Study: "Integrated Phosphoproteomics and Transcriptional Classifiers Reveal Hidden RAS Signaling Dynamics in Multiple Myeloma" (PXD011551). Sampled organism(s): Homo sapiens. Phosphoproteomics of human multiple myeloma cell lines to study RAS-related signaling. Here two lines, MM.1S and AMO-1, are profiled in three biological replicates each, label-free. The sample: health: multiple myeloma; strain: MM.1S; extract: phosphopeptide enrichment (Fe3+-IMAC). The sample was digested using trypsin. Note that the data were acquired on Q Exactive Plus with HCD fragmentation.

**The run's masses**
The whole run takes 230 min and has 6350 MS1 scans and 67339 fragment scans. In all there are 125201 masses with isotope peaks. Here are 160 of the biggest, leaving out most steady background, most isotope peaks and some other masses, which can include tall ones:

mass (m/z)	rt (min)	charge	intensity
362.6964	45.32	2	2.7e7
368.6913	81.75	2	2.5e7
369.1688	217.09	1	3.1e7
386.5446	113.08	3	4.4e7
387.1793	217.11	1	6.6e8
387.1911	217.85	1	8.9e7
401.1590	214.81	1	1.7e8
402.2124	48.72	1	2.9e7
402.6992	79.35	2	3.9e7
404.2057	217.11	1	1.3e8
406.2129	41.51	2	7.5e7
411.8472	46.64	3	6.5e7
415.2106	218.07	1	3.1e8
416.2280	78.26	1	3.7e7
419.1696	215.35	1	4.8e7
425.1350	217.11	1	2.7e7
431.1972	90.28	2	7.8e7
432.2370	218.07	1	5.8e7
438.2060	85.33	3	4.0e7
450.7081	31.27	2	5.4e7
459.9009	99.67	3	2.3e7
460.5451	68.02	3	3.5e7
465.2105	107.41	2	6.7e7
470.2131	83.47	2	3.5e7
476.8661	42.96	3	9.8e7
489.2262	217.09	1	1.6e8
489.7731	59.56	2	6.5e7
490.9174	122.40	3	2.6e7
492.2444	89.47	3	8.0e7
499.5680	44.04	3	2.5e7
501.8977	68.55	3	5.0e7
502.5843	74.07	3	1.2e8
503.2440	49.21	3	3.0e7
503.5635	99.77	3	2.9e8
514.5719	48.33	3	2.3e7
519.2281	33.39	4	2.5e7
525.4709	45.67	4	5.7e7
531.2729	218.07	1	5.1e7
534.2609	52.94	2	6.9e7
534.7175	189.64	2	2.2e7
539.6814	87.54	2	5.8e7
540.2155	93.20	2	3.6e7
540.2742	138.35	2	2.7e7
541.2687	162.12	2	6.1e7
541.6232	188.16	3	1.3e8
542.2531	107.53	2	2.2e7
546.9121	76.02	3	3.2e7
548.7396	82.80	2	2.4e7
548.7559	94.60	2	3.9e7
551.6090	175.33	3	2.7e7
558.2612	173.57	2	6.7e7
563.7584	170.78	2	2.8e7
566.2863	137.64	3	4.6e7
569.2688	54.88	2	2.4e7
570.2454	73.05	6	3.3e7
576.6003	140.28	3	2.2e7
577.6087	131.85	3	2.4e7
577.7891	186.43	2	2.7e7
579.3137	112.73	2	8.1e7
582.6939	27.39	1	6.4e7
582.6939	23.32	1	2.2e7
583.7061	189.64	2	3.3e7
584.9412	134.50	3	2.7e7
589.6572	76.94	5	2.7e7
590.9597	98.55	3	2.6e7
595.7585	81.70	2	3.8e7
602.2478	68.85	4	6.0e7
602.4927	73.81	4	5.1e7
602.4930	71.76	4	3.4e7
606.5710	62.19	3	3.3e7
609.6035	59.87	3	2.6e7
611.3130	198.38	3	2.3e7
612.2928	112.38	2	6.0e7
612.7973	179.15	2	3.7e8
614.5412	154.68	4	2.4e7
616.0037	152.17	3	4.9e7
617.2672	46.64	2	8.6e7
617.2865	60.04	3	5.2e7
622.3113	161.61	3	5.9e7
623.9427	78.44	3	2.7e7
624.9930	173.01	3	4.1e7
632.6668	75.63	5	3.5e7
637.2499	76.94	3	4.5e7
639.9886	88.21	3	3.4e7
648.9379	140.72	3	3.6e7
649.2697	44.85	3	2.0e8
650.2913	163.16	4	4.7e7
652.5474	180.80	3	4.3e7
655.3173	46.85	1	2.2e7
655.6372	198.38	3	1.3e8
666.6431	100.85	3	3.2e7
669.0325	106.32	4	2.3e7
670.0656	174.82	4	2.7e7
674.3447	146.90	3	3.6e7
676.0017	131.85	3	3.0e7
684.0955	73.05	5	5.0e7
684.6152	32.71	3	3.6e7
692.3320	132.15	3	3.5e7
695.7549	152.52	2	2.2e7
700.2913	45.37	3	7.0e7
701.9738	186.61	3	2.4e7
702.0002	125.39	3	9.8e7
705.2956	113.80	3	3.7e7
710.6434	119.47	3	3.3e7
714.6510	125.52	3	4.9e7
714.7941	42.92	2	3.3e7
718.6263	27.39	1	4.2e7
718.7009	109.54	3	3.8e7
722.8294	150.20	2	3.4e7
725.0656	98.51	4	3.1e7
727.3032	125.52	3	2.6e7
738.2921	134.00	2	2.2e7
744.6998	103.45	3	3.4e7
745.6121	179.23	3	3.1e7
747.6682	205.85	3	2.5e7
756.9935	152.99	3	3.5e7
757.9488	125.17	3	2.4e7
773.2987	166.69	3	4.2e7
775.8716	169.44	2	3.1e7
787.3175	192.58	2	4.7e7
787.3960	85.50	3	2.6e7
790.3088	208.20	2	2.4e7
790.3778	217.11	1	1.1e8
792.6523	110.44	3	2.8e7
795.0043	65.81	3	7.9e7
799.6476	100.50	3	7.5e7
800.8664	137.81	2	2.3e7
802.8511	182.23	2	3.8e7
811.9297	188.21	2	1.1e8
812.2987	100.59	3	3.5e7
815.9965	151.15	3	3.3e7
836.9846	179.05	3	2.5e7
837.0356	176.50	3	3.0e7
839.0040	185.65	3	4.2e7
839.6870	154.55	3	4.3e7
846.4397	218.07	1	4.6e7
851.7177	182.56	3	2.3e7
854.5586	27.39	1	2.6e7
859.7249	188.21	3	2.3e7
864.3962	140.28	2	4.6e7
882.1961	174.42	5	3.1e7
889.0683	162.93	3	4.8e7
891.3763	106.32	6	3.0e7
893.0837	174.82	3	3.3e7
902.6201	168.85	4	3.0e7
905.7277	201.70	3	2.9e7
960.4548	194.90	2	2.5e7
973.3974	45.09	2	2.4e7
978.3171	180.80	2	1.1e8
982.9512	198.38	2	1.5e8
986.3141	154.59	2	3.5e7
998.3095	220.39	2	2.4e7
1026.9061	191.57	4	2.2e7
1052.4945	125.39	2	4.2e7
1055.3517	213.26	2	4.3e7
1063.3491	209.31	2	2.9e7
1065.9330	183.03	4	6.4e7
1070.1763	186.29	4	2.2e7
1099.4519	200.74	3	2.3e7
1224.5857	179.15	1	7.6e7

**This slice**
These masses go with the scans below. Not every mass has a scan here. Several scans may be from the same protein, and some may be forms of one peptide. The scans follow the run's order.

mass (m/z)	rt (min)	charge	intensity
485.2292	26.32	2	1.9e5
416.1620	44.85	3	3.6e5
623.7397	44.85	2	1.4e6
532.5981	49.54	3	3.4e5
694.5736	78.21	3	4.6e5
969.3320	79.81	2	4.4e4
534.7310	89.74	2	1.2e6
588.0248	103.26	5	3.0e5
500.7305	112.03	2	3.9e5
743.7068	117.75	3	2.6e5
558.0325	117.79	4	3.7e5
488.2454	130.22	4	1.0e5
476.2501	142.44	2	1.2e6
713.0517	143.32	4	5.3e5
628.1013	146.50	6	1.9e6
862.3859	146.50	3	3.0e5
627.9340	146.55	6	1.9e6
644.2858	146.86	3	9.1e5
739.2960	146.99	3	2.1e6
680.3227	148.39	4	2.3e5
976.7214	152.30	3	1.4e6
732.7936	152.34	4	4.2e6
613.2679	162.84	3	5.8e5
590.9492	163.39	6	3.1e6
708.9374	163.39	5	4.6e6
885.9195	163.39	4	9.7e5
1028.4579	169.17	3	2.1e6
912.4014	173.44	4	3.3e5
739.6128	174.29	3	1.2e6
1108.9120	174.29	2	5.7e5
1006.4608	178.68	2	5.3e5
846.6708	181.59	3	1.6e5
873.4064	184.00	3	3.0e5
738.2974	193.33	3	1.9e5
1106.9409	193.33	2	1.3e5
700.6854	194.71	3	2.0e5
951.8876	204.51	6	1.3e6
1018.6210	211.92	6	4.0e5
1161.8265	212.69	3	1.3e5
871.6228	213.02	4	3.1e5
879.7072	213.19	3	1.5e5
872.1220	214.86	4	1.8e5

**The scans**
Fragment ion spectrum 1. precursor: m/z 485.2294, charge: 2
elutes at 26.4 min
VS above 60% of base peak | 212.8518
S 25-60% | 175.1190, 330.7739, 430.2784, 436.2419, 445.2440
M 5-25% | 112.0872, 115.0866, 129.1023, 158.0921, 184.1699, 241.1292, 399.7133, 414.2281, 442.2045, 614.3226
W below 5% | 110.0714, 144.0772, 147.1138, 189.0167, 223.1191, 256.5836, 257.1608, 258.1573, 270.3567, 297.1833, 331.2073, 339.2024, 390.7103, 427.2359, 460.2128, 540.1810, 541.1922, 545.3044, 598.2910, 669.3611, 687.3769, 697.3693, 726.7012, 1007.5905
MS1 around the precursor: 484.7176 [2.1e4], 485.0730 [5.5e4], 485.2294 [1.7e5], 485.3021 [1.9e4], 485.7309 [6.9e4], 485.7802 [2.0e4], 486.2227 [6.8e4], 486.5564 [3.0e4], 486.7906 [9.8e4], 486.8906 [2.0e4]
Explained peaks: y1 175.1190; y3 331.2073; y4 430.2784; y5 545.3044; b2 258.1573; b4 540.1810; y1-NH3 158.0921; y2-NH3 257.1608; y6-H3PO4 614.3226; b2-NH3 241.1292; b4-H3PO4 442.2045; b6-H3PO4 598.2910; b7-H3PO4 697.3693; prec-H3PO4²⁺ 436.2419; imm(R-NH3) 112.0872
Match: TRS(ph)DVGVR, probability 0.99

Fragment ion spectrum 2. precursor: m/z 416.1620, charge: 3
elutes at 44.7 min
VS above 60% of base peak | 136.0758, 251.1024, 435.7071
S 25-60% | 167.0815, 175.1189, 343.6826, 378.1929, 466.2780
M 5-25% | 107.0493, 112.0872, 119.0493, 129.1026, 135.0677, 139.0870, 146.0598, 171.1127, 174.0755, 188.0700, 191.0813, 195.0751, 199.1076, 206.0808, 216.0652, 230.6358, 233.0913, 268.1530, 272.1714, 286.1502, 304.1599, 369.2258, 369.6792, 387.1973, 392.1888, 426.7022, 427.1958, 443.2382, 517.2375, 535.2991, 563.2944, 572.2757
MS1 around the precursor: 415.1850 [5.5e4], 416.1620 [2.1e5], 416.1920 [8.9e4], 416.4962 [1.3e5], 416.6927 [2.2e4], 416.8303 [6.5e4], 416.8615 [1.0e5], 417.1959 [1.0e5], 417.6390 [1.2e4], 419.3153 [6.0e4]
Explained peaks: y1 175.1189; y2 304.1599; y3²⁺ 230.6358; y5²⁺ 343.6826; y2-H2O 286.1502; y3-NH3 443.2382; y4-NH3 572.2757; y6-H3PO4²⁺ 378.1929; y7-H3PO4²⁺ 435.7071; y8-H3PO4²⁺ 517.2375; a2 251.1024; imm(R-NH3) 112.0872; imm(Y) 136.0758
Match: DYDS(ph)PERER, probability 0.98

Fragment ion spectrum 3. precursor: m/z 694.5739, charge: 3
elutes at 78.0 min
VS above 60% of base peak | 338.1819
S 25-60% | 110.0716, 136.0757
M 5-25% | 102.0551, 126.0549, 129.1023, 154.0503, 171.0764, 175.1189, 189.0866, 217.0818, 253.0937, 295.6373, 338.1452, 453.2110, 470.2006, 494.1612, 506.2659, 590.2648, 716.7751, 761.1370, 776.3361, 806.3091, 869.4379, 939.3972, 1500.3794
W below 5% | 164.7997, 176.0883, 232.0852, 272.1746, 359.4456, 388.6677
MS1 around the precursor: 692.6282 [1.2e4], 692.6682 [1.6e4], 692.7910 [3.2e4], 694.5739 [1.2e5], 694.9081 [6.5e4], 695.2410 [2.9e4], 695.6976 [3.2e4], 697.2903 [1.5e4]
Explained peaks: y1 175.1189; y2 338.1819; y3 453.2110; y4 590.2648; y4²⁺ 295.6373; y6 776.3361; y6²⁺ 388.6677; y7 939.3972; y7²⁺ 470.2006; b2 217.0818; y12-H3PO4²⁺ 716.7751; a2 189.0866; internal HD 253.0937; imm(E) 102.0551; imm(H) 110.0716; imm(Y) 136.0757
Match: SEDGYHS(ph)DGDYGEHDYR, probability 0.95

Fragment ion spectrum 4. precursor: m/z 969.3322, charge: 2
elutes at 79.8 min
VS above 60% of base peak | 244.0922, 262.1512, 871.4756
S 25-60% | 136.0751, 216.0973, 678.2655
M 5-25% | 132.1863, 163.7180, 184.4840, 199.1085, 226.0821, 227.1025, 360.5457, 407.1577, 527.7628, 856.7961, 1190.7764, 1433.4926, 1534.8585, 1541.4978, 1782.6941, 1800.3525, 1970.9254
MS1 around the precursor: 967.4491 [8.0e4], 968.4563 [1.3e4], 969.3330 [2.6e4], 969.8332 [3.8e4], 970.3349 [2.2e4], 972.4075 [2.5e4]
Explained peaks: y2 262.1512; y6 678.2655; b2 244.0922; b3 407.1577; b2-H2O 226.0821; a2 216.0973; internal PE-CO 199.1085; internal PE 227.1025; imm(Y) 136.0751
Match: NEYPEEES(ph)SDGDEDSR, probability 0.55; else NEYPEEESS(ph)DGDEDSR, probability 0.35

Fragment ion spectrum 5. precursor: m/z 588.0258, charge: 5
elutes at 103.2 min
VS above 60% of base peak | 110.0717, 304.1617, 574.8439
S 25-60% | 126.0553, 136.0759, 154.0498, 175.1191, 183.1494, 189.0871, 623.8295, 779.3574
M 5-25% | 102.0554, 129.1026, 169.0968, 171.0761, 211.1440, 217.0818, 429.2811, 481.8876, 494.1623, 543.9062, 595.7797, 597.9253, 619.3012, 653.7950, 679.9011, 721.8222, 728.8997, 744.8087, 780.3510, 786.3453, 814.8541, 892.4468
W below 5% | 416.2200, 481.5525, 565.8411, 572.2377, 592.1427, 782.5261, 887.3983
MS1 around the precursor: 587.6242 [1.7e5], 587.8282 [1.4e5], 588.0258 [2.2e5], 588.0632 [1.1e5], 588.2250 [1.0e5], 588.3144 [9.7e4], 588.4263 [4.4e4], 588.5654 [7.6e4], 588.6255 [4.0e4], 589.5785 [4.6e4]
Explained peaks: y1 175.1191; y2 304.1617; y5 619.3012; y9²⁺ 595.7797; y11²⁺ 721.8222; y11³⁺ 481.5525; y12²⁺ 786.3453; y13²⁺ 814.8541; y14³⁺ 597.9253; b2 217.0818; a2 189.0871; imm(E) 102.0554; imm(H) 110.0717; imm(Y) 136.0759; y11³⁺ 13C 481.8876
Match: SEDGY(ph)HSDGDYGEHDYRHDISDER via the M+2 peak, probability 0.35; else SEDGYHS(ph)DGDYGEHDYRHDISDER via the M+2 peak, probability 0.30; else SEDGYHSDGDY(ph)GEHDYRHDISDER via the M+2 peak, probability 0.20

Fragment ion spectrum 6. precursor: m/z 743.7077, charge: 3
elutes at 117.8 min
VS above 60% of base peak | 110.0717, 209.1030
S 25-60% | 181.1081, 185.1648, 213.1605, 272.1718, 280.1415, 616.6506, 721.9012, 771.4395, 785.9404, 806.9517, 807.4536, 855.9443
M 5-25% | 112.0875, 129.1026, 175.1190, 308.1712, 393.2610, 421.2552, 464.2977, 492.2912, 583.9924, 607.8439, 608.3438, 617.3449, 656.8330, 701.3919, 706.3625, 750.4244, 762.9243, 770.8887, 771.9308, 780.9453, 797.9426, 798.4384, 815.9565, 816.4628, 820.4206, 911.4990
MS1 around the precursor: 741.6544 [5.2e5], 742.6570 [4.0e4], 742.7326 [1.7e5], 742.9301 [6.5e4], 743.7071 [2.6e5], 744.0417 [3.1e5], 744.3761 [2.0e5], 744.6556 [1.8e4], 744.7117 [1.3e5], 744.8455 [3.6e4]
Explained peaks: y1 175.1190; y2 272.1718; b2 213.1605; b4 421.2552; b5 492.2912; b12²⁺ 607.8439; y11-H3PO4²⁺ 656.8330; y12-H3PO4²⁺ 706.3625; y13-H3PO4²⁺ 770.8887; y14-H3PO4²⁺ 820.4206; y15-H3PO4²⁺ 855.9443; a2 185.1648; a4 393.2610; a5 464.2977; internal AH-CO 181.1081; internal AH 209.1030; internal AHA 280.1415; internal VAH 308.1712; imm(H) 110.0717; imm(R-NH3) 112.0875
Match: IVAHAVEVPAVQS(ph)PRRS(ph)PR, probability 0.99

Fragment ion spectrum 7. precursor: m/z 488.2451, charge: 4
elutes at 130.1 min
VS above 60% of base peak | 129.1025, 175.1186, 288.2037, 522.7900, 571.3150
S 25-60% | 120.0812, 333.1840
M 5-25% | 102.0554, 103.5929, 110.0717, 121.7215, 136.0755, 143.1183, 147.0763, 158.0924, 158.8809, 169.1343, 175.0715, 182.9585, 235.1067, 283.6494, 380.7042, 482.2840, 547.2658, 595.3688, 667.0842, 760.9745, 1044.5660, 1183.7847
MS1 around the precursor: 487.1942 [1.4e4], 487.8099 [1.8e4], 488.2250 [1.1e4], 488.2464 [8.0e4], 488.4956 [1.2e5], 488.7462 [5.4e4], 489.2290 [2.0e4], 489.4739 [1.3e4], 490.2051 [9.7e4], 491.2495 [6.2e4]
Explained peaks: y1 175.1186; y4 482.2840; y5 595.3688; y10 1044.5660; y10²⁺ 522.7900; y11²⁺ 571.3150; b2 175.0715; y1-NH3 158.0924; a2 147.0763; internal PPSAGH 547.2658; imm(H) 110.0717
Match: SSGLST(ph)PVPPSAGHLAHVR, probability 0.50; else SSGLS(ph)TPVPPSAGHLAHVR, probability 0.35

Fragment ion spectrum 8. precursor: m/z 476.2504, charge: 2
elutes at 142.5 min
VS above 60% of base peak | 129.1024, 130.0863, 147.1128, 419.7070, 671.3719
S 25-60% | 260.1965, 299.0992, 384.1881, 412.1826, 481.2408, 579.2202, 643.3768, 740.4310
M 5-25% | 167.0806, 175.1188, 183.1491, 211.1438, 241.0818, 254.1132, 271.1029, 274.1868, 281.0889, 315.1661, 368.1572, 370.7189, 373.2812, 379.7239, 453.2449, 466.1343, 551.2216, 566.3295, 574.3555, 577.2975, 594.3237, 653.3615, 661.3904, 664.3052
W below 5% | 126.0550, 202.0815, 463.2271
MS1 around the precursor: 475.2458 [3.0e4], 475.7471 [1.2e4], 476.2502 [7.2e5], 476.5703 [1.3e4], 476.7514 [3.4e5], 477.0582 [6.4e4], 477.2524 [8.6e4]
Explained peaks: y1 147.1128; y2 260.1965; y3 373.2812; y5 574.3555; y7²⁺ 419.7070; b2 211.1438; b5 579.2202; y1-H2O 129.1024; y1-NH3 130.0863; y6-H3PO4 643.3768; y7-H3PO4 740.4310; y7-H3PO4²⁺ 370.7189; b5-H3PO4 481.2408; b6-H3PO4 594.3237; a2 183.1491; a5 551.2216; internal SN 202.0815; internal SNL 315.1661; internal PS(ph)SN 466.1343
Match: LPS(ph)SNLLK, probability 0.95; else LPSS(ph)NLLK, probability 0.05

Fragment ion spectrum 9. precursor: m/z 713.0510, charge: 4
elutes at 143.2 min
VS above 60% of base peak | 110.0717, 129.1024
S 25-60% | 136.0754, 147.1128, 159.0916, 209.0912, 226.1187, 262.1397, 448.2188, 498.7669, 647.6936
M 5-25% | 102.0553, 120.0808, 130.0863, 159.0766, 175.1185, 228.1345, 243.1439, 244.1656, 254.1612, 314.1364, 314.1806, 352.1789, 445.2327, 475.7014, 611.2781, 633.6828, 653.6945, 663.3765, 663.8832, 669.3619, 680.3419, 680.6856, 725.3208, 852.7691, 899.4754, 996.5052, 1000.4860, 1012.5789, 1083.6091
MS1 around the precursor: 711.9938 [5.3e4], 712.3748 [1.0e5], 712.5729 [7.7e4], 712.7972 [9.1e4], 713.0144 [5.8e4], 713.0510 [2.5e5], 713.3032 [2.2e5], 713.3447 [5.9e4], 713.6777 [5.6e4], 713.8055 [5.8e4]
Explained peaks: y1 147.1128; y2 262.1397; y3 448.2188; y4 611.2781; y5 725.3208; b4 445.2327; b9²⁺ 475.7014; y1-H2O 129.1024; y1-NH3 130.0863; imm(E) 102.0553; imm(H) 110.0717; imm(Y) 136.0754; imm(W) 159.0916
Match: IGHHSTSDDSSAYRS(ph)VDEVNYWDK via the M+1 peak, probability 0.35; else IGHHSTSDDS(ph)SAYRSVDEVNYWDK via the M+1 peak, probability 0.20; else IGHHSTSDDSS(ph)AYRSVDEVNYWDK via the M+1 peak, probability 0.20; else IGHHSTSDDSSAY(ph)RSVDEVNYWDK via the M+1 peak, probability 0.05

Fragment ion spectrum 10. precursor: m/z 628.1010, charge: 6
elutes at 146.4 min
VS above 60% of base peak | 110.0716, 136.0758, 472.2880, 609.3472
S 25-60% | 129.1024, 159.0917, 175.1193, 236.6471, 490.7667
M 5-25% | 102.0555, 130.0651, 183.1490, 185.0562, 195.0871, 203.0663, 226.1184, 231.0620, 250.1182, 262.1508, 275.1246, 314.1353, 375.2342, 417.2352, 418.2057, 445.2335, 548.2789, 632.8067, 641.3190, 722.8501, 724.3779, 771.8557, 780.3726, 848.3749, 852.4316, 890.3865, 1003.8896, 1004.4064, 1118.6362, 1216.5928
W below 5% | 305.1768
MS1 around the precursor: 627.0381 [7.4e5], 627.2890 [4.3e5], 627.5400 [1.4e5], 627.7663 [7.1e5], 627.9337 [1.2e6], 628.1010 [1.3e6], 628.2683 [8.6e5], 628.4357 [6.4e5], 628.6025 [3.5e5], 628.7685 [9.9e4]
Explained peaks: y1 175.1193; y2 262.1508; y3 375.2342; y4 472.2880; y4²⁺ 236.6471; y5 609.3472; y5²⁺ 305.1768; y6 724.3779; y7 852.4316; y8²⁺ 490.7667; y9²⁺ 548.2789; y10²⁺ 641.3190; y11²⁺ 722.8501; b4 445.2335; y7-NH3²⁺ 418.2057; y10-NH3²⁺ 632.8067; b18-H3PO4²⁺ 1003.8896; a4 417.2352; internal DS-H2O 185.0562; internal GH 195.0871; internal DS 203.0663; internal DD 231.0620; internal HH 275.1246; imm(E) 102.0555; imm(H) 110.0716; imm(Y) 136.0758; imm(W) 159.0917
Match: IGHHS(ph)TS(ph)DDSSAYRSVDEVNYWDKQDHPISR via the M+2 peak, probability 0.05; else IGHHS(ph)TSDDSSAYRS(ph)VDEVNYWDKQDHPISR via the M+2 peak, probability 0.05; else IGHHS(ph)TSDDS(ph)SAYRSVDEVNYWDKQDHPISR via the M+2 peak, probability 0.05; else IGHHS(ph)TSDDSS(ph)AYRSVDEVNYWDKQDHPISR via the M+2 peak, probability 0.05

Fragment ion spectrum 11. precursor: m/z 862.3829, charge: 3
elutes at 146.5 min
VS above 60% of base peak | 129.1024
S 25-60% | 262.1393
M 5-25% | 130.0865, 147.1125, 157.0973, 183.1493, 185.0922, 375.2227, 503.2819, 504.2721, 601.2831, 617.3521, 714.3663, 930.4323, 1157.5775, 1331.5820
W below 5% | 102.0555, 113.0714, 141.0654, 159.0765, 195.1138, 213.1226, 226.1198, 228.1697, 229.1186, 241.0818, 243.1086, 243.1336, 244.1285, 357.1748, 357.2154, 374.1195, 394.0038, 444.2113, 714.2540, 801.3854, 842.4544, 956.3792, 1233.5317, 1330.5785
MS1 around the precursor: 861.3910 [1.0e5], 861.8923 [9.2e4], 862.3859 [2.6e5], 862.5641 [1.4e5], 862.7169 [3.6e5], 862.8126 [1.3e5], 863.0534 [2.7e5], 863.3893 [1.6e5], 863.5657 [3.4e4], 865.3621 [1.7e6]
Explained peaks: y1 147.1125; y2 262.1393; y3 375.2227; y4 504.2721; y5 617.3521; b2 228.1697; b3 357.2154; b5 601.2831; b6 714.3663; b7 842.4544; b10 1157.5775; y1-H2O 129.1024; y1-NH3 130.0865; y2-H2O 244.1285; y7-H3PO4 801.3854; y8-H3PO4 930.4323; y11-H3PO4 1233.5317; y12-H3PO4 1330.5785; internal PS-CO 157.0973; internal PS 185.0922; internal VE 229.1186; internal LE 243.1336; internal EED 374.1195; internal KADE 444.2113; imm(E) 102.0555
Match: KVEEDLKADEPSSEES(ph)DLEIDK, probability 0.80; else KVEEDLKADEPS(ph)SEESDLEIDK, probability 0.10; else KVEEDLKADEPSS(ph)EESDLEIDK, probability 0.10

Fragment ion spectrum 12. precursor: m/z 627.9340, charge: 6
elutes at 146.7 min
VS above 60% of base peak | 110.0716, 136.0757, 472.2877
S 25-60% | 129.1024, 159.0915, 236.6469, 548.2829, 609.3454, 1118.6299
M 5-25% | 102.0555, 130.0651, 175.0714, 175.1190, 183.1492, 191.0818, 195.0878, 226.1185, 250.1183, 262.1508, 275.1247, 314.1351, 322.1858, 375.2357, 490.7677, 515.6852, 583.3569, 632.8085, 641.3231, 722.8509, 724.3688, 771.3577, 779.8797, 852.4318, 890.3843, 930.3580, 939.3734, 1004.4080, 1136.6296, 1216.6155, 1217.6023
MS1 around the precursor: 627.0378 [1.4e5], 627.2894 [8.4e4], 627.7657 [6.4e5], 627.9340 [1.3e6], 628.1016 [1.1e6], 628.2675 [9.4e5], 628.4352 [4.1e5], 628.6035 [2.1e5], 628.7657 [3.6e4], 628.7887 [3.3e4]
Explained peaks: y1 175.1190; y2 262.1508; y3 375.2357; y4 472.2877; y4²⁺ 236.6469; y5 609.3454; y6 724.3688; y7 852.4318; y8²⁺ 490.7677; y9²⁺ 548.2829; y10²⁺ 641.3231; y11²⁺ 722.8509; y12²⁺ 779.8797; b9²⁺ 515.6852; y10-NH3²⁺ 632.8085; y12-NH3²⁺ 771.3577; b17-H3PO4²⁺ 939.3734; internal SS 175.0714; internal GH 195.0878; internal HH 275.1247; imm(E) 102.0555; imm(H) 110.0716; imm(Y) 136.0757; imm(W) 159.0915
Match: IGHHS(ph)TSDDSSAYRS(ph)VDEVNYWDKQDHPISR via the M+1 peak, probability 0.10; else IGHHS(ph)TSDDS(ph)SAYRSVDEVNYWDKQDHPISR via the M+1 peak, probability 0.10; else IGHHSTS(ph)DDSSAYRS(ph)VDEVNYWDKQDHPISR via the M+1 peak, probability 0.10; else IGHHS(ph)TSDDSS(ph)AYRSVDEVNYWDKQDHPISR via the M+1 peak, probability 0.10

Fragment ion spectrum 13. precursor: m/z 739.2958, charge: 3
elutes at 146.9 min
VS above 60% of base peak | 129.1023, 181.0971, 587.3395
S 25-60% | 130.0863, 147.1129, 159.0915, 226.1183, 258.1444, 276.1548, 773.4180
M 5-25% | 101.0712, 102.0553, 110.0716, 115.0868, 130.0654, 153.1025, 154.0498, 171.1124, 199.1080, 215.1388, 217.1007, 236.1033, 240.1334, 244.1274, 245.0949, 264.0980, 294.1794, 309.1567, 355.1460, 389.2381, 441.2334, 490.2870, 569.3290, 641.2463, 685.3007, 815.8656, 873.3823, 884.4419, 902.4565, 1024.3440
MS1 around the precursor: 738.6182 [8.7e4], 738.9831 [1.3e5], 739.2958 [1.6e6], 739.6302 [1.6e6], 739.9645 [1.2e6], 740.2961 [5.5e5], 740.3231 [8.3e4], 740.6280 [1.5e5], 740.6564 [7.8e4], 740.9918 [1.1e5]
Explained peaks: none
Match: unidentified

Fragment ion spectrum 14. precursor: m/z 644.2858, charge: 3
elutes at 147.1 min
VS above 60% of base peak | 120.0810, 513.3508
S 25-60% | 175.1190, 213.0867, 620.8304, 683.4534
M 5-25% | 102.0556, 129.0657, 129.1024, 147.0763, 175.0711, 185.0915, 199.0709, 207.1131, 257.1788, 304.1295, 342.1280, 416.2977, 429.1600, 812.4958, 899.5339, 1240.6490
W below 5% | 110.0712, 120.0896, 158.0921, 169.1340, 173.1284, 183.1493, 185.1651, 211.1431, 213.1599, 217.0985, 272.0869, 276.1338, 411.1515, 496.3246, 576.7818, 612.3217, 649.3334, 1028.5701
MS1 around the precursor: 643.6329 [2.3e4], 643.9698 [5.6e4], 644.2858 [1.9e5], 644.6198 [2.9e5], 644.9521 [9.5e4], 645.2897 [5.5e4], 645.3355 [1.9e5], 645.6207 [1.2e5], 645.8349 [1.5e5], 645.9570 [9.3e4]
Explained peaks: y1 175.1190; y3 416.2977; y4 513.3508; y4²⁺ 257.1788; y6 683.4534; y7 812.4958; y8 899.5339; y9 1028.5701; y11 1240.6490; y11²⁺ 620.8304; b2 175.0711; y1-NH3 158.0921; y4-NH3 496.3246; y11-NH3²⁺ 612.3217; b3-H2O 304.1295; a2 147.0763; internal IP-CO 183.1493; internal DP-CO 185.0915; internal IP 211.1431; internal DP 213.0867; internal PDE 342.1280; internal PDES 429.1600; imm(E) 102.0556; imm(F) 120.0810
Match: SSFS(ph)SDPDESEGIPLKR, probability 0.45; else SSFSS(ph)DPDESEGIPLKR, probability 0.40

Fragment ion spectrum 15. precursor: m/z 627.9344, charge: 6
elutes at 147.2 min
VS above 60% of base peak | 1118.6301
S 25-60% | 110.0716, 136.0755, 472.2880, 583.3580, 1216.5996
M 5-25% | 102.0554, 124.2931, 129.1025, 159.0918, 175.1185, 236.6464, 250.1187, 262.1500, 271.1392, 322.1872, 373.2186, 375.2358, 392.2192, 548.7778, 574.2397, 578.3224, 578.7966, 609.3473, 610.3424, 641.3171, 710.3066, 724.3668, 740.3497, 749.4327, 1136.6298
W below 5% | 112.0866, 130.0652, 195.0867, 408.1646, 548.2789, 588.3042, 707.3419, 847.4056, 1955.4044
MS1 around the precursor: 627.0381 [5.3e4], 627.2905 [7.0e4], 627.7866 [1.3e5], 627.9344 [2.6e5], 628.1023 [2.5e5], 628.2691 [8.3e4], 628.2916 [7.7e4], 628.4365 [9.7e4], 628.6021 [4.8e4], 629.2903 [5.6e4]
Explained peaks: y1 175.1185; y2 262.1500; y3 375.2358; y4 472.2880; y4²⁺ 236.6464; y5 609.3473; y6 724.3668; y9²⁺ 548.2789; y10²⁺ 641.3171; y6-NH3 707.3419; imm(E) 102.0554; imm(H) 110.0716; imm(R-NH3) 112.0866; imm(Y) 136.0755; imm(W) 159.0918; y9²⁺ 13C 548.7778
Match: IGHHS(ph)TSDDSSAYRS(ph)VDEVNYWDKQDHPISR via the M+1 peak, probability 0.05; else IGHHS(ph)TS(ph)DDSSAYRSVDEVNYWDKQDHPISR via the M+1 peak, probability 0.05; else IGHHS(ph)TSDDSS(ph)AYRSVDEVNYWDKQDHPISR via the M+1 peak, probability 0.05; else IGHHS(ph)TSDDS(ph)SAYRSVDEVNYWDKQDHPISR via the M+1 peak, probability 0.05

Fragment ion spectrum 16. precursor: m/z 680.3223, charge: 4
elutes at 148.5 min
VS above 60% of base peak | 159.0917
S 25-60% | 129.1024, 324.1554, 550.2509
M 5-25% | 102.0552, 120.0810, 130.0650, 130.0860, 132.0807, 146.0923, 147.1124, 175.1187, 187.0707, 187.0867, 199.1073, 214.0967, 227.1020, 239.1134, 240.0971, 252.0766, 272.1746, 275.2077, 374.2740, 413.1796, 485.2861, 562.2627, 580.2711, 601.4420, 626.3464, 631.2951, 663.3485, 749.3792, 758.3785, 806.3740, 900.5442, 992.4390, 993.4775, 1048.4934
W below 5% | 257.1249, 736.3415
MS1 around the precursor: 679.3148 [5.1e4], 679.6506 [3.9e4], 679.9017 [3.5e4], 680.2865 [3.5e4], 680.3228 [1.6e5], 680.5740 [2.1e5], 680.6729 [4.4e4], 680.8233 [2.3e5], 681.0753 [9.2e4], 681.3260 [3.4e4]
Explained peaks: y1 147.1124; y2 275.2077; y3 374.2740; y5 601.4420; y8 900.5442; b2 257.1249; b5 580.2711; b7 806.3740; b8 992.4390; y1-H2O 129.1024; y1-NH3 130.0860; y9-H3PO4²⁺ 485.2861; y15-H3PO4²⁺ 758.3785; b2-H2O 239.1134; b2-NH3 240.0971; b5-H2O 562.2627; internal GE 187.0707; internal PE-CO 199.1073; internal PE 227.1020; internal PPE 324.1554; internal PEW 413.1796; internal PPEPE 550.2509; internal PSDKVV 626.3464; imm(E) 102.0552; imm(W) 159.0917
Match: QQPPEPEWIGDGESTS(ph)PSDKVVKK, probability 0.80; else QQPPEPEWIGDGES(ph)TSPSDKVVKK, probability 0.05

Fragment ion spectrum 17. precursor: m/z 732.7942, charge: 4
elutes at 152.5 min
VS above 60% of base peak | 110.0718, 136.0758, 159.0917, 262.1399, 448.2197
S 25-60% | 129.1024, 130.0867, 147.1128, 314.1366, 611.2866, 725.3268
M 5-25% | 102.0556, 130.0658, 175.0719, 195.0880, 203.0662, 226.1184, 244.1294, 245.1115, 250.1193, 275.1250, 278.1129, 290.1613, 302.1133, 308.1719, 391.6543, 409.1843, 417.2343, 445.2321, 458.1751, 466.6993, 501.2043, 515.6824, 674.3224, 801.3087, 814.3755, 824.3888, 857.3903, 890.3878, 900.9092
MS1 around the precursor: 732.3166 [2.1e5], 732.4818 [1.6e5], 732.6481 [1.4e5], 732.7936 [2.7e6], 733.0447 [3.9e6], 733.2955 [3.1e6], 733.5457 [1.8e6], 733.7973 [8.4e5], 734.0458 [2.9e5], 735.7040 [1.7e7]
Explained peaks: y1 147.1128; y2 262.1399; y3 448.2197; y4 611.2866; y5 725.3268; y6 824.3888; b3 308.1719; b4 445.2321; b8²⁺ 458.1751; b9²⁺ 515.6824; y1-H2O 129.1024; y1-NH3 130.0867; y2-H2O 244.1294; y2-NH3 245.1115; y14-H3PO4²⁺ 857.3903; y15-H3PO4²⁺ 900.9092; b3-H2O 290.1613; b7-H2O²⁺ 391.6543; b8-H3PO4²⁺ 409.1843; b9-H3PO4²⁺ 466.6993; a4 417.2343; internal SS 175.0719; internal GH 195.0880; internal DS 203.0662; internal NY-CO 250.1193; internal HH 275.1250; internal NY 278.1129; internal WD 302.1133; imm(E) 102.0556; imm(H) 110.0718; imm(Y) 136.0758; imm(W) 159.0917
Match: IGHHSTS(ph)DDSSAYRS(ph)VDEVNYWDK, probability 0.25; else IGHHS(ph)TSDDSSAYRS(ph)VDEVNYWDK, probability 0.20; else IGHHST(ph)SDDSSAYRS(ph)VDEVNYWDK, probability 0.15; else IGHHSTS(ph)DDSS(ph)AYRSVDEVNYWDK, probability 0.10

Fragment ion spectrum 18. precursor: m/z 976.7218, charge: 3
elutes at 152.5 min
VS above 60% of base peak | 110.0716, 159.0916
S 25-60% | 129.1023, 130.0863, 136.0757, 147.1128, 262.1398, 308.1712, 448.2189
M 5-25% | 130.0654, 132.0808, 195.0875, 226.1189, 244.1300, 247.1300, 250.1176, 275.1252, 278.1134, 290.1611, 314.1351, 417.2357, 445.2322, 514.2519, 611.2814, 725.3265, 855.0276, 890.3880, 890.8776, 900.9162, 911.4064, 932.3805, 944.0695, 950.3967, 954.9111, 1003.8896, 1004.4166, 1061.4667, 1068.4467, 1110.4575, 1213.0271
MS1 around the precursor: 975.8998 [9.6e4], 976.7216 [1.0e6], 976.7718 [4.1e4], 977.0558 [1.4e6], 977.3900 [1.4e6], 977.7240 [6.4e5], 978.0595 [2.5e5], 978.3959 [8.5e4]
Explained peaks: y1 147.1128; y2 262.1398; y3 448.2189; y4 611.2814; y5 725.3265; b3 308.1712; b4 445.2322; y1-H2O 129.1023; y1-NH3 130.0863; y2-H2O 244.1300; y15-H3PO4²⁺ 900.9162; b3-H2O 290.1611; b5-H2O 514.2519; b9-H3PO4 932.3805; b18-H3PO4²⁺ 1003.8896; b20-H3PO4²⁺ 1110.4575; a4 417.2357; prec-H3PO4³⁺ 944.0695; internal GH 195.0875; internal HH-CO 247.1300; internal NY-CO 250.1176; internal HH 275.1252; internal NY 278.1134; imm(H) 110.0716; imm(Y) 136.0757; imm(W) 159.0916
Match: IGHHSTS(ph)DDSSAYRS(ph)VDEVNYWDK, probability 0.15; else IGHHSTS(ph)DDS(ph)SAYRSVDEVNYWDK, probability 0.10; else IGHHSTS(ph)DDSS(ph)AYRSVDEVNYWDK, probability 0.10; else IGHHSTSDDS(ph)SAYRS(ph)VDEVNYWDK, probability 0.05

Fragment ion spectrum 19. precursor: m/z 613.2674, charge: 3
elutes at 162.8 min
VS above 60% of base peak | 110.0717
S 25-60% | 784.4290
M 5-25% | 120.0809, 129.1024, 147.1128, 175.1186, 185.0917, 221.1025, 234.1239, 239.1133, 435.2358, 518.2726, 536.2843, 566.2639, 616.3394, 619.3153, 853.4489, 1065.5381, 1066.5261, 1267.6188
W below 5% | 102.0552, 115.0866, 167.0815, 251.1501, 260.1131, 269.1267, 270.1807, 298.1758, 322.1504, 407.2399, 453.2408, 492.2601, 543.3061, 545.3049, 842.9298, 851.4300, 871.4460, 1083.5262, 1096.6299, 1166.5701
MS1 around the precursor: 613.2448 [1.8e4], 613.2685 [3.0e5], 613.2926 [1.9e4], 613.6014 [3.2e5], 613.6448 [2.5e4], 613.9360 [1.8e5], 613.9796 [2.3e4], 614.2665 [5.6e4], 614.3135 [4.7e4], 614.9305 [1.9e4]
Explained peaks: y1 175.1186; y4 545.3049; y5 616.3394; y7 784.4290; y8-H3PO4 853.4489; y10-H3PO4 1065.5381; a2 115.0866; internal HT-H2O 221.1025; internal HT 239.1133; internal LH 251.1501; imm(E) 102.0552; imm(H) 110.0717
Match: AALHTT(ph)PDS(ph)PAAQLER, probability 0.40; else AALHT(ph)TPDS(ph)PAAQLER, probability 0.35; else AALHT(ph)T(ph)PDSPAAQLER, probability 0.10

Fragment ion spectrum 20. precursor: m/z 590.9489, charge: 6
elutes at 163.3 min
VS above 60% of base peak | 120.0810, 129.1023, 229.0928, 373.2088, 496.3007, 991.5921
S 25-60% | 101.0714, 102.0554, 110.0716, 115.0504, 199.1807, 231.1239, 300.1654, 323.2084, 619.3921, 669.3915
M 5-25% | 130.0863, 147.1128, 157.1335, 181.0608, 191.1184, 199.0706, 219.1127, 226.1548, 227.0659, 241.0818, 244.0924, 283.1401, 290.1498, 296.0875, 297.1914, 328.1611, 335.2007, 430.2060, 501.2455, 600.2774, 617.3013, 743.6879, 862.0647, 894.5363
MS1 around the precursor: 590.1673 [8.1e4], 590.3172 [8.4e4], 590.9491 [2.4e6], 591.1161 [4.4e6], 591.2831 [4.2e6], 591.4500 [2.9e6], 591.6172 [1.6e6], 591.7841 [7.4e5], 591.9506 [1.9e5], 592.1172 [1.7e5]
Explained peaks: y1 147.1128; y3 373.2088; y6 669.3915; y6²⁺ 335.2007; y8 894.5363; y9 991.5921; y9²⁺ 496.3007; b2 115.0504; b3 229.0928; b4 328.1611; b7 617.3013; y1-H2O 129.1023; y1-NH3 130.0863; b7-NH3 600.2774; a4 300.1654; internal FA-CO 191.1184; internal FA 219.1127; internal PK 226.1548; internal QD 244.0924; internal FAA 290.1498; internal KPA 297.1914; internal PPK 323.2084; internal PPKPAK 619.3921; imm(Q) 101.0714; imm(E) 102.0554; imm(H) 110.0716; imm(F) 120.0810
Match: GGNVFAALIQDQS(ph)EEEEEEEKHPPKPAKPEK, probability 0.90

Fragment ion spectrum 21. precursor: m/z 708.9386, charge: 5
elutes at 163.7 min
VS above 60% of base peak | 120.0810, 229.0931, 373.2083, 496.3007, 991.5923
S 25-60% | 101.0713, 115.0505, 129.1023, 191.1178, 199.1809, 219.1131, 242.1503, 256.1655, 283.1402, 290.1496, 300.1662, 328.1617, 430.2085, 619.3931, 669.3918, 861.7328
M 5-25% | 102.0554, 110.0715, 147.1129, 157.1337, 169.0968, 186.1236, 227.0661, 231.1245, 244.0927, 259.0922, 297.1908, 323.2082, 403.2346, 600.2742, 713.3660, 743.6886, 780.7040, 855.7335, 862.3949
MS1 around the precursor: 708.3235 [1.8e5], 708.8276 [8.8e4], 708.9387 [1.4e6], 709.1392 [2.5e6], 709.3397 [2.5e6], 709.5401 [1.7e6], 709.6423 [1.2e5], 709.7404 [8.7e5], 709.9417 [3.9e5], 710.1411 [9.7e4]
Same neutral mass as scan 20, at another charge and at about the same time. The peaks in common include that scan's b2, b3, b4, y1, y3, y6, y9 and y9²⁺.
Explained peaks: y1 147.1129; y3 373.2083; y6 669.3918; y9 991.5923; y9²⁺ 496.3007; b2 115.0505; b3 229.0931; b4 328.1617; y1-H2O 129.1023; y4-H2O²⁺ 242.1503; b7-NH3 600.2742; b8-NH3 713.3660; a4 300.1662; internal PA 169.0968; internal FA-CO 191.1178; internal FA 219.1131; internal QD 244.0927; internal AAL 256.1655; internal EE 259.0922; internal FAA 290.1496; internal KPA 297.1908; internal PPK 323.2082; internal FAAL 403.2346; internal PPKPAK 619.3931; imm(Q) 101.0713; imm(E) 102.0554; imm(H) 110.0715; imm(F) 120.0810
Match: GGNVFAALIQDQS(ph)EEEEEEEKHPPKPAKPEK, probability 0.60

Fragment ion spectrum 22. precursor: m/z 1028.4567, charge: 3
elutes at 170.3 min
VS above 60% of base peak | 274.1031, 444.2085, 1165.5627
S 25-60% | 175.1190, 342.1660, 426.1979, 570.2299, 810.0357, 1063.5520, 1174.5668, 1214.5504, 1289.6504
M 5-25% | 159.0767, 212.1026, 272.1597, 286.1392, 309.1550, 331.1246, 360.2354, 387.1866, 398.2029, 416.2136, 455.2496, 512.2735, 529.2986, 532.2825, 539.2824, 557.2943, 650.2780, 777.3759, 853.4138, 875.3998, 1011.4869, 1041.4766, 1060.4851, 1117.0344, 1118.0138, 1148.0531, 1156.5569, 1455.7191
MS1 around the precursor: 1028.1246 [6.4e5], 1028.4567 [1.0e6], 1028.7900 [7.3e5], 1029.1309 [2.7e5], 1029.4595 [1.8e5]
Explained peaks: y1 175.1190; y3 360.2354; y7 853.4138; y9 1063.5520; y9²⁺ 532.2825; y11 1289.6504; b2 159.0767; b3 274.1031; b4 387.1866; b5 444.2085; b6 557.2943; y13-H3PO4 1455.7191; y18-H3PO4²⁺ 1060.4851; y21-H3PO4²⁺ 1214.5504; b5-H2O 426.1979; b6-H2O 539.2824; a5 416.2136; a6 529.2986; internal PN 212.1026; internal GDL 286.1392; internal PPN 309.1550; internal NSE 331.1246; internal PPNPED 650.2780
Match: TGDLGIPPNPEDRS(ph)PS(ph)PEPIYNSEGKR via the M+1 peak, probability 0.90

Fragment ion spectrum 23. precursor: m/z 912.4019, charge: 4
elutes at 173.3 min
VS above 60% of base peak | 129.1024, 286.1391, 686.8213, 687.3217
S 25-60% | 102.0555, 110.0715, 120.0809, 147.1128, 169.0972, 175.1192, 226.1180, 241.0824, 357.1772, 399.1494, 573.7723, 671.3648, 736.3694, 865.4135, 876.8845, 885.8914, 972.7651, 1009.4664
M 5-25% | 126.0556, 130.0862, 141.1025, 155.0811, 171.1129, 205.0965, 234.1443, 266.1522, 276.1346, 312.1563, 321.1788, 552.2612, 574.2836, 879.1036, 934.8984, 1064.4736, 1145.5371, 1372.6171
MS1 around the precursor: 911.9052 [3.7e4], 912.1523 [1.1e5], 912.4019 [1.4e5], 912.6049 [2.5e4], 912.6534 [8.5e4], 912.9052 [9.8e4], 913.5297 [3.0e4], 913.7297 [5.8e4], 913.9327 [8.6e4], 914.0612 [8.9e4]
Explained peaks: y1 147.1128; y2 234.1443; y3 321.1788; y6 552.2612; y11²⁺ 573.7723; y13 1372.6171; y13²⁺ 686.8213; y17²⁺ 885.8914; b3 286.1391; b4 357.1772; y1-H2O 129.1024; y1-NH3 130.0862; y17-H2O²⁺ 876.8845; y18-NH3²⁺ 934.8984; b10-H2O 865.4135; internal AP-CO 141.1025; internal PG 155.0811; internal AP 169.0972; internal FG 205.0965; internal GAP 226.1180; internal AFG 276.1346; internal DDPA 399.1494; imm(E) 102.0555; imm(H) 110.0715; imm(F) 120.0809; y13²⁺ 13C 687.3217
Match: GDLAFGAPGPRPPS(ph)PFDDPADDPEHKEAEGSSSSK via the M+2 peak, probability 0.90

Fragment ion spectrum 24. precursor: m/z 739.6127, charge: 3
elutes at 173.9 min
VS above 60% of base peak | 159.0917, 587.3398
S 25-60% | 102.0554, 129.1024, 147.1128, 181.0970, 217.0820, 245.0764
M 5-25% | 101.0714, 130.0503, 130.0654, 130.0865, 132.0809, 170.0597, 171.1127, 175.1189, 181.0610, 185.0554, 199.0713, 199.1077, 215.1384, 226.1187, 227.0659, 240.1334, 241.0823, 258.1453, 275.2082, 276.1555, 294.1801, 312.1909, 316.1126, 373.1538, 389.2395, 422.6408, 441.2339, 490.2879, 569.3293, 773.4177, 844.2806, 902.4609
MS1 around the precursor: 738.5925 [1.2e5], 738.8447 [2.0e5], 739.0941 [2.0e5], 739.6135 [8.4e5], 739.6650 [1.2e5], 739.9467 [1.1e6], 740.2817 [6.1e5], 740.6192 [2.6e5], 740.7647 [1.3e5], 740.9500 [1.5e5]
Explained peaks: y1 147.1128; y2 276.1555; y3 389.2395; y4 490.2879; y5 587.3398; y6 773.4177; y7 902.4609; b3 373.1538; y1-H2O 129.1024; y1-NH3 130.0865; y2-H2O 258.1453; y5-H2O 569.3293; b2-CH4SO 181.0970; b8-H3PO4 844.2806; internal PT-CO 171.1127; internal PT 199.1077; internal TL 215.1384; internal DE-CO 217.0820; internal PQ 226.1187; internal DE-H2O 227.0659; internal DE 245.0764; internal PTL-H2O 294.1801; internal PTL 312.1909; internal PTLE 441.2339; imm(Q) 101.0714; imm(E) 102.0554; imm(W) 159.0917
Match: M(ox)PQDGS(ph)DDEDEEWPTLEK, probability 0.99

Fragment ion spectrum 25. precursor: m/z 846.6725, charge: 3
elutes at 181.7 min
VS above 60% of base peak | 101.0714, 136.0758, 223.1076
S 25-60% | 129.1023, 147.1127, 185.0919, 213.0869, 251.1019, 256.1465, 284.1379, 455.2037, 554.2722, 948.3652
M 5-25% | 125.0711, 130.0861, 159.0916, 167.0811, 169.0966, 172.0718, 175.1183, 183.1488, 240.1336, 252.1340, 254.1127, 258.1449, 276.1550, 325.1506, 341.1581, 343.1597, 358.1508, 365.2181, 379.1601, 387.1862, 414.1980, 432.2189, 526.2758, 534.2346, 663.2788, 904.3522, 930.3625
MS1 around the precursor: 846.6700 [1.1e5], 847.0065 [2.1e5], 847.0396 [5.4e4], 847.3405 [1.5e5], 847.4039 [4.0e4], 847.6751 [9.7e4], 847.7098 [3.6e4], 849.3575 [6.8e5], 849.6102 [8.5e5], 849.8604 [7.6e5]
Explained peaks: y1 147.1127; y2 276.1550; y4 534.2346; y5 663.2788; b2 251.1019; b3 379.1601; y1-H2O 129.1023; y1-NH3 130.0861; y2-H2O 258.1449; y3-H2O 387.1862; y8-H3PO4 948.3652; a2 223.1076; internal PWG 341.1581; internal WGN 358.1508; internal PWGN 455.2037; internal PWGNV 554.2722; imm(Q) 101.0714; imm(Y) 136.0758; imm(W) 159.0916
Match: SYQPWGNVPDANYTS(ph)DEEEEK, probability 0.55; else SYQPWGNVPDANYT(ph)SDEEEEK, probability 0.35

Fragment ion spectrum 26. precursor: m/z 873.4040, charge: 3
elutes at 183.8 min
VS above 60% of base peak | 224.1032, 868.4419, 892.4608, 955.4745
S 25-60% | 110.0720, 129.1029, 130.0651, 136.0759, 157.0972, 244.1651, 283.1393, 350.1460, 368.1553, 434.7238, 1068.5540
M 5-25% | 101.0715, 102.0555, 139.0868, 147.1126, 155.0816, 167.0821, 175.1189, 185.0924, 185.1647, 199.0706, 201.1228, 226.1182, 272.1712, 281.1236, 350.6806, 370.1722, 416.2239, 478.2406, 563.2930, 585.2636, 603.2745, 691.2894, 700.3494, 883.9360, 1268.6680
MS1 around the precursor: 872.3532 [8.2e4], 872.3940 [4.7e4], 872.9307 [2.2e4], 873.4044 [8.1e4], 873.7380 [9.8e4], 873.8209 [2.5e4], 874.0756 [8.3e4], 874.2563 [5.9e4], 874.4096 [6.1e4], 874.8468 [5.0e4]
Explained peaks: y1 175.1189; y2 272.1712; y4 416.2239; y5 563.2930; y6 700.3494; y6²⁺ 350.6806; y8 868.4419; y8²⁺ 434.7238; y9 955.4745; y9²⁺ 478.2406; y10 1068.5540; y12 1268.6680; y17²⁺ 892.4608; b2 185.0924; y17-NH3²⁺ 883.9360; b2-H2O 167.0821; b3-H2O 224.1032; b4-H2O 281.1236; b5-H2O 368.1553; a2 157.0972; internal PG 155.0816; internal SI 201.1228; internal PGQ 283.1393; internal SPGQ 370.1722; internal PPTGYS 603.2745; imm(Q) 101.0715; imm(H) 110.0720; imm(Y) 136.0759
Match: SPGGSPGQS(ph)PPTGYSILSPAHFSGPR, probability 0.40; else SPGGS(ph)PGQSPPTGYSILSPAHFSGPR, probability 0.25; else S(ph)PGGSPGQSPPTGYSILSPAHFSGPR, probability 0.20

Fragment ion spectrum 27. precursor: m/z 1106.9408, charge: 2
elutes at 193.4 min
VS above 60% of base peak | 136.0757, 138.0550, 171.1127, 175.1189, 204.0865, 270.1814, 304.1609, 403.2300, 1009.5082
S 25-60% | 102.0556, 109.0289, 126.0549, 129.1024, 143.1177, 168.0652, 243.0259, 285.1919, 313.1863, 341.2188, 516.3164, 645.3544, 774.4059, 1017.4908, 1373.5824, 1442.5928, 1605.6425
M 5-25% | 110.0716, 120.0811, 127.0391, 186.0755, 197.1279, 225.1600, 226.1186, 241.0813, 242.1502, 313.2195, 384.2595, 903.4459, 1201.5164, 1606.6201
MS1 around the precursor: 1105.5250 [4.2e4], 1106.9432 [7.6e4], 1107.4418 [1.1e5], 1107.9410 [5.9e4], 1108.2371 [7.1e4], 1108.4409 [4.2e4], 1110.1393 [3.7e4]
Explained peaks: y1 175.1189; y2 304.1609; y3 403.2300; y4 516.3164; y5 645.3544; y6 774.4059; y7 903.4459; y8 1017.4908; b2 171.1127; b3 270.1814; b4 341.2188; y10-H3PO4 1201.5164; y12-H3PO4 1373.5824; a2 143.1177; internal VAA 242.1502; imm(E) 102.0556; imm(Y) 136.0757
Match: GLVAAYS(ph)GDS(ph)DNEEELVER, probability 0.85; else GLVAAY(ph)SGDS(ph)DNEEELVER, probability 0.10

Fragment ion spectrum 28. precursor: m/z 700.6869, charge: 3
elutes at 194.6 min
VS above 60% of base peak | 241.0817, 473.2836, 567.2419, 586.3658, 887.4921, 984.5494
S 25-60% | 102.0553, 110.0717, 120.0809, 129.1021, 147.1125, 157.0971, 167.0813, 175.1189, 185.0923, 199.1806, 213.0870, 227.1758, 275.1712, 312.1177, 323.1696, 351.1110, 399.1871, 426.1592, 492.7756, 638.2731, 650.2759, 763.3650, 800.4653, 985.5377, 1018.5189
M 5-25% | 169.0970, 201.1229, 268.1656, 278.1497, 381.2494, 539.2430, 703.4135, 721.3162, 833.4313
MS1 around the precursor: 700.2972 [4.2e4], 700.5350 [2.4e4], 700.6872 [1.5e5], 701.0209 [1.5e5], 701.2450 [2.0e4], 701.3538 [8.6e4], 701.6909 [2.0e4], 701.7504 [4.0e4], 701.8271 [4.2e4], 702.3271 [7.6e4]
Explained peaks: y1 175.1189; y4 473.2836; y5 586.3658; y7 800.4653; y8 887.4921; y9 984.5494; y9²⁺ 492.7756; b2 227.1758; b4-H3PO4 381.2494; b7-H3PO4 703.4135; b10-H3PO4 1018.5189; a2 199.1806; internal PPQ 323.1696; internal PSVD 399.1871; internal PPQED 567.2419; imm(E) 102.0553
Match: ILAT(ph)PPQEDAPSVDIANIR, probability 0.99

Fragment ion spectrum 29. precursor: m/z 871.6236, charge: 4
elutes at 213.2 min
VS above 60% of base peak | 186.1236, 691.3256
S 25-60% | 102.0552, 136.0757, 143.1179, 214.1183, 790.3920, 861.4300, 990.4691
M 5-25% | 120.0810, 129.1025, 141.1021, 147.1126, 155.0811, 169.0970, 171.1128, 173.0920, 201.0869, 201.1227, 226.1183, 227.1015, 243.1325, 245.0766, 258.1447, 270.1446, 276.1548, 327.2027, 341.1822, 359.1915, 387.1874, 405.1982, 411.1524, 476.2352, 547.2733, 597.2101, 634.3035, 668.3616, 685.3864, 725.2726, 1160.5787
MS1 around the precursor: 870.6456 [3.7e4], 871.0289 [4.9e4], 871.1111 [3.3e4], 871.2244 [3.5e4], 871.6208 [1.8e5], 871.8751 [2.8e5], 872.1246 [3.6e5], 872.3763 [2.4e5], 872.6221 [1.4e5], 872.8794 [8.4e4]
Explained peaks: y1 147.1126; y2 276.1548; y3 405.1982; y4 476.2352; y5 547.2733; y6 634.3035; y7 691.3256; y8 790.3920; y9 861.4300; y10 990.4691; y12 1160.5787; b2 214.1183; b3 327.2027; b7 685.3864; y1-H2O 129.1025; y2-H2O 258.1447; y3-H2O 387.1874; b7-NH3 668.3616; a2 186.1236; internal AV-CO 143.1179; internal AV 171.1128; internal AE-CO 173.0920; internal AE 201.0869; internal LS 201.1227; internal EP 227.1015; internal IE 243.1325; internal ED 245.0766; internal SSLA 359.1915; imm(E) 102.0552; imm(Y) 136.0757
Match: NVLSSLAVYAEDS(ph)EPES(ph)DGEAGIEAVGSAAEEK, probability 0.50; else NVLSSLAVY(ph)AEDS(ph)EPESDGEAGIEAVGSAAEEK, probability 0.20; else NVLSSLAVY(ph)AEDSEPES(ph)DGEAGIEAVGSAAEEK, probability 0.15

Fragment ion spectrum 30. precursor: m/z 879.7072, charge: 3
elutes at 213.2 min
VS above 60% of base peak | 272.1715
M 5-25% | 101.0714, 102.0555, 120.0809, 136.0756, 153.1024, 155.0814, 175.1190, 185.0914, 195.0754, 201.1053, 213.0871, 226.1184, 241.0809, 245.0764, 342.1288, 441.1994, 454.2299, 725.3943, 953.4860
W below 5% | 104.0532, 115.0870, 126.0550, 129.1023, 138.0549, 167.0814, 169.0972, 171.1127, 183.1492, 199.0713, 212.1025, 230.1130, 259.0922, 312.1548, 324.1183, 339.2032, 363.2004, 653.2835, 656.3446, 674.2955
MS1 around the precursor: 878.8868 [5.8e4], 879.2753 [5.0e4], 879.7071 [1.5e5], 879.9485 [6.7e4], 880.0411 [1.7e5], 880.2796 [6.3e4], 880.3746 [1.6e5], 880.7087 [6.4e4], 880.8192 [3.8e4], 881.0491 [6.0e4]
Explained peaks: y1 175.1190; y2 272.1715; y6 725.3943; y6²⁺ 363.2004; y8 953.4860; b2 230.1130; b2-H2O 212.1025; b2-NH3 213.0871; b3-NH3 342.1288; b4-NH3 441.1994; a1 101.0714; internal PQ 226.1184; internal PQL 339.2032; internal PQLD 454.2299; imm(E) 102.0555; imm(M) 104.0532; imm(F) 120.0809
Match: QTEVET(ph)VMSEVS(ph)GFPMPQLDPR, probability 0.35; else QTEVETVMS(ph)EVS(ph)GFPMPQLDPR, probability 0.15; else QTEVET(ph)VMS(ph)EVSGFPMPQLDPR, probability 0.10

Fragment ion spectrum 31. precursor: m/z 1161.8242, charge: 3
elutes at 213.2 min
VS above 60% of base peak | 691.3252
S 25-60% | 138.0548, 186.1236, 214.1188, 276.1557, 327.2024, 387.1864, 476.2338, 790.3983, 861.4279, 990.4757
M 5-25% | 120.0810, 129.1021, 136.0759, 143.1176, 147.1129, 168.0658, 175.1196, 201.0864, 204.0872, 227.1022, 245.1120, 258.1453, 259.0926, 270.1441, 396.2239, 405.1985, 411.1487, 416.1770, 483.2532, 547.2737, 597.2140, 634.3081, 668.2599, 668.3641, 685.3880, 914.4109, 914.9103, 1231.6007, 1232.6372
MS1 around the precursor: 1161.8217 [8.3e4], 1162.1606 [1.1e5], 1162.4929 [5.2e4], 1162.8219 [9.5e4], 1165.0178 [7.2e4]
Explained peaks: y1 147.1129; y2 276.1557; y3 405.1985; y4 476.2338; y5 547.2737; y6 634.3081; y7 691.3252; y8 790.3983; y9 861.4279; y10 990.4757; b2 214.1188; b3 327.2024; b7 685.3880; y1-H2O 129.1021; y2-H2O 258.1453; y3-H2O 387.1864; y19-H3PO4²⁺ 914.4109; b4-H2O 396.2239; b5-H2O 483.2532; b7-NH3 668.3641; a2 186.1236; internal AE 201.0864; internal EP 227.1022; internal EE 259.0926; imm(Y) 136.0759; y19-H3PO4²⁺ 13C 914.9103
Match: NVLSSLAVYAEDS(ph)EPES(ph)DGEAGIEAVGSAAEEK, probability 0.55; else NVLSSLAVY(ph)AEDSEPES(ph)DGEAGIEAVGSAAEEK, probability 0.25; else NVLSSLAVY(ph)AEDS(ph)EPESDGEAGIEAVGSAAEEK, probability 0.05

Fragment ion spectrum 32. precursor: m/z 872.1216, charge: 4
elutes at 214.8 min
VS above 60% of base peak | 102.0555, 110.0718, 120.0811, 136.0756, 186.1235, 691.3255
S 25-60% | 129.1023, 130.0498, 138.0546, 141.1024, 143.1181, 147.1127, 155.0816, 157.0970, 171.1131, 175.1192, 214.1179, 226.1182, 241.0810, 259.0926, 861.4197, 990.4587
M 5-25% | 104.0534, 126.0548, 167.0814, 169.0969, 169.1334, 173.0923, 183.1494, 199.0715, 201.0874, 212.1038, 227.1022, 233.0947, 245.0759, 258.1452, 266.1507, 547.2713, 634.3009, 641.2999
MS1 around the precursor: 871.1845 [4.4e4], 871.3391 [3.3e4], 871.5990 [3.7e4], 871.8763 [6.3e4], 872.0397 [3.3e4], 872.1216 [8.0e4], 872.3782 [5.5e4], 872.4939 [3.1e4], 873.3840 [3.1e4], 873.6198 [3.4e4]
Explained peaks: y1 147.1127; y5 547.2713; y6 634.3009; y7 691.3255; y9 861.4197; y10 990.4587; b2 214.1179; y1-H2O 129.1023; y2-H2O 258.1452; a2 186.1235; imm(E) 102.0555; imm(Y) 136.0756
Match: NVLS(ph)S(ph)LAVYAEDSEPESDGEAGIEAVGSAAEEK via the M+2 peak, probability 0.20; else NVLSS(ph)LAVYAEDS(ph)EPESDGEAGIEAVGSAAEEK via the M+2 peak, probability 0.05; else NVLS(ph)SLAVYAEDS(ph)EPESDGEAGIEAVGSAAEEK via the M+2 peak, probability 0.05; else NVLS(ph)SLAVY(ph)AEDSEPESDGEAGIEAVGSAAEEK via the M+2 peak, probability 0.05

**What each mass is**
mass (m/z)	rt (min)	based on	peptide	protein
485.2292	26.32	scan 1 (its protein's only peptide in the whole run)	TRS(ph)DVGVR	RASSF2 (rests on one peptide)
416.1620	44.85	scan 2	DYDS(ph)PERER	RBM5
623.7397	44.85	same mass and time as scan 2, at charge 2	DYDS(ph)PERER	RBM5
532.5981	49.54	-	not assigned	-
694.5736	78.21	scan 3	SEDGYHS(ph)DGDYGEHDYR	RBM5
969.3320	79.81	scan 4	NEYPEEES(ph)SDGDEDSR (site uncertain)	SLC7A6OS
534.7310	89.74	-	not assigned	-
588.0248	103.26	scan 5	SEDGY(ph)HSDGDYGEHDYRHDISDER via the M+2 peak (site uncertain)	RBM5
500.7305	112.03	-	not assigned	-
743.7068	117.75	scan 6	IVAHAVEVPAVQS(ph)PRRS(ph)PR	CDCA5
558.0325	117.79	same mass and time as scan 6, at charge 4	IVAHAVEVPAVQS(ph)PRRS(ph)PR	CDCA5
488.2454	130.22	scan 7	SSGLST(ph)PVPPSAGHLAHVR (site uncertain)	KANK2
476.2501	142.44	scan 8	LPS(ph)SNLLK (site uncertain)	STBD1
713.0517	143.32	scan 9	IGHHSTSDDSSAYRS(ph)VDEVNYWDK via the M+1 peak (only a guess)	BCKDHA, if the peptide is right
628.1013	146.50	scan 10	IGHHS(ph)TS(ph)DDSSAYRSVDEVNYWDKQDHPISR via the M+2 peak (only a guess)	BCKDHA, if the peptide is right
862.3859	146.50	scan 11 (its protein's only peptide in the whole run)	KVEEDLKADEPSSEES(ph)DLEIDK (site uncertain)	ST13P4 (or a close relative) (rests on one peptide)
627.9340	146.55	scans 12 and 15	IGHHS(ph)TSDDSSAYRS(ph)VDEVNYWDKQDHPISR via the M+1 peak (only a guess)	BCKDHA, if the peptide is right
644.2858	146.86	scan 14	SSFS(ph)SDPDESEGIPLKR (site uncertain)	MKI67
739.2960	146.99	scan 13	not assigned	-
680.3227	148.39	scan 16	QQPPEPEWIGDGESTS(ph)PSDKVVKK (site uncertain)	ABCF1
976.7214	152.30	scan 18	IGHHSTS(ph)DDSSAYRS(ph)VDEVNYWDK (only a guess)	BCKDHA, if the peptide is right
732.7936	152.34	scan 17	IGHHSTS(ph)DDSSAYRS(ph)VDEVNYWDK (only a guess)	BCKDHA, if the peptide is right
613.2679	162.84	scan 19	AALHTT(ph)PDS(ph)PAAQLER (site uncertain)	ZNF316
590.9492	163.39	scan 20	GGNVFAALIQDQS(ph)EEEEEEEKHPPKPAKPEK	ABCF1
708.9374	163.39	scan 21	GGNVFAALIQDQS(ph)EEEEEEEKHPPKPAKPEK (uncertain)	ABCF1, if the peptide is right
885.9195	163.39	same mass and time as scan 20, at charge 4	GGNVFAALIQDQS(ph)EEEEEEEKHPPKPAKPEK	ABCF1
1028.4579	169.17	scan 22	TGDLGIPPNPEDRS(ph)PS(ph)PEPIYNSEGKR via the M+1 peak	SF1
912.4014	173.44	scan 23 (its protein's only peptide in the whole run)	GDLAFGAPGPRPPS(ph)PFDDPADDPEHKEAEGSSSSK via the M+2 peak	MED12 (rests on one peptide)
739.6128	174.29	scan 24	M(ox)PQDGS(ph)DDEDEEWPTLEK	BYSL
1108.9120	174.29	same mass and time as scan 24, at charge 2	M(ox)PQDGS(ph)DDEDEEWPTLEK	BYSL
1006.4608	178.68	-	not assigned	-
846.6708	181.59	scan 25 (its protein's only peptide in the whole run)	SYQPWGNVPDANYTS(ph)DEEEEK (site uncertain)	STK33 (rests on one peptide)
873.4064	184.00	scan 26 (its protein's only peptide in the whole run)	SPGGSPGQS(ph)PPTGYSILSPAHFSGPR (site uncertain)	HECA (rests on one peptide)
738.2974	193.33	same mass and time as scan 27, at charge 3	GLVAAYS(ph)GDS(ph)DNEEELVER (site uncertain)	RBM5
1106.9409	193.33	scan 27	GLVAAYS(ph)GDS(ph)DNEEELVER (site uncertain)	RBM5
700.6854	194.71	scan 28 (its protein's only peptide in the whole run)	ILAT(ph)PPQEDAPSVDIANIR	TKT (rests on one peptide)
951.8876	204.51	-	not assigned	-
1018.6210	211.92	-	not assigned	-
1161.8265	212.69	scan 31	NVLSSLAVYAEDS(ph)EPES(ph)DGEAGIEAVGSAAEEK (site uncertain)	SAP30BP
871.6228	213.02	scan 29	NVLSSLAVYAEDS(ph)EPES(ph)DGEAGIEAVGSAAEEK (site uncertain)	SAP30BP
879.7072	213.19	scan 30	QTEVET(ph)VMSEVS(ph)GFPMPQLDPR (only a guess)	BYSL, if the peptide is right
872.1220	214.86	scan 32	NVLS(ph)S(ph)LAVYAEDSEPESDGEAGIEAVGSAAEEK via the M+2 peak (only a guess)	SAP30BP, if the peptide is right

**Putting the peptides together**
- Scans 2, 3, 5 and 27: 4 peptides of RNA-binding protein 5 (RBM5, P52756). These scans cover residues 56-64, 72-95 and 615-633 of its 815 residues.
- Scans 16 and 20: 2 peptides of ATP-binding cassette sub-family F member 1 (ABCF1, Q8NE71). These scans cover residues 7-30 and 128-158 of its 845 residues. Scan 21 may belong here too.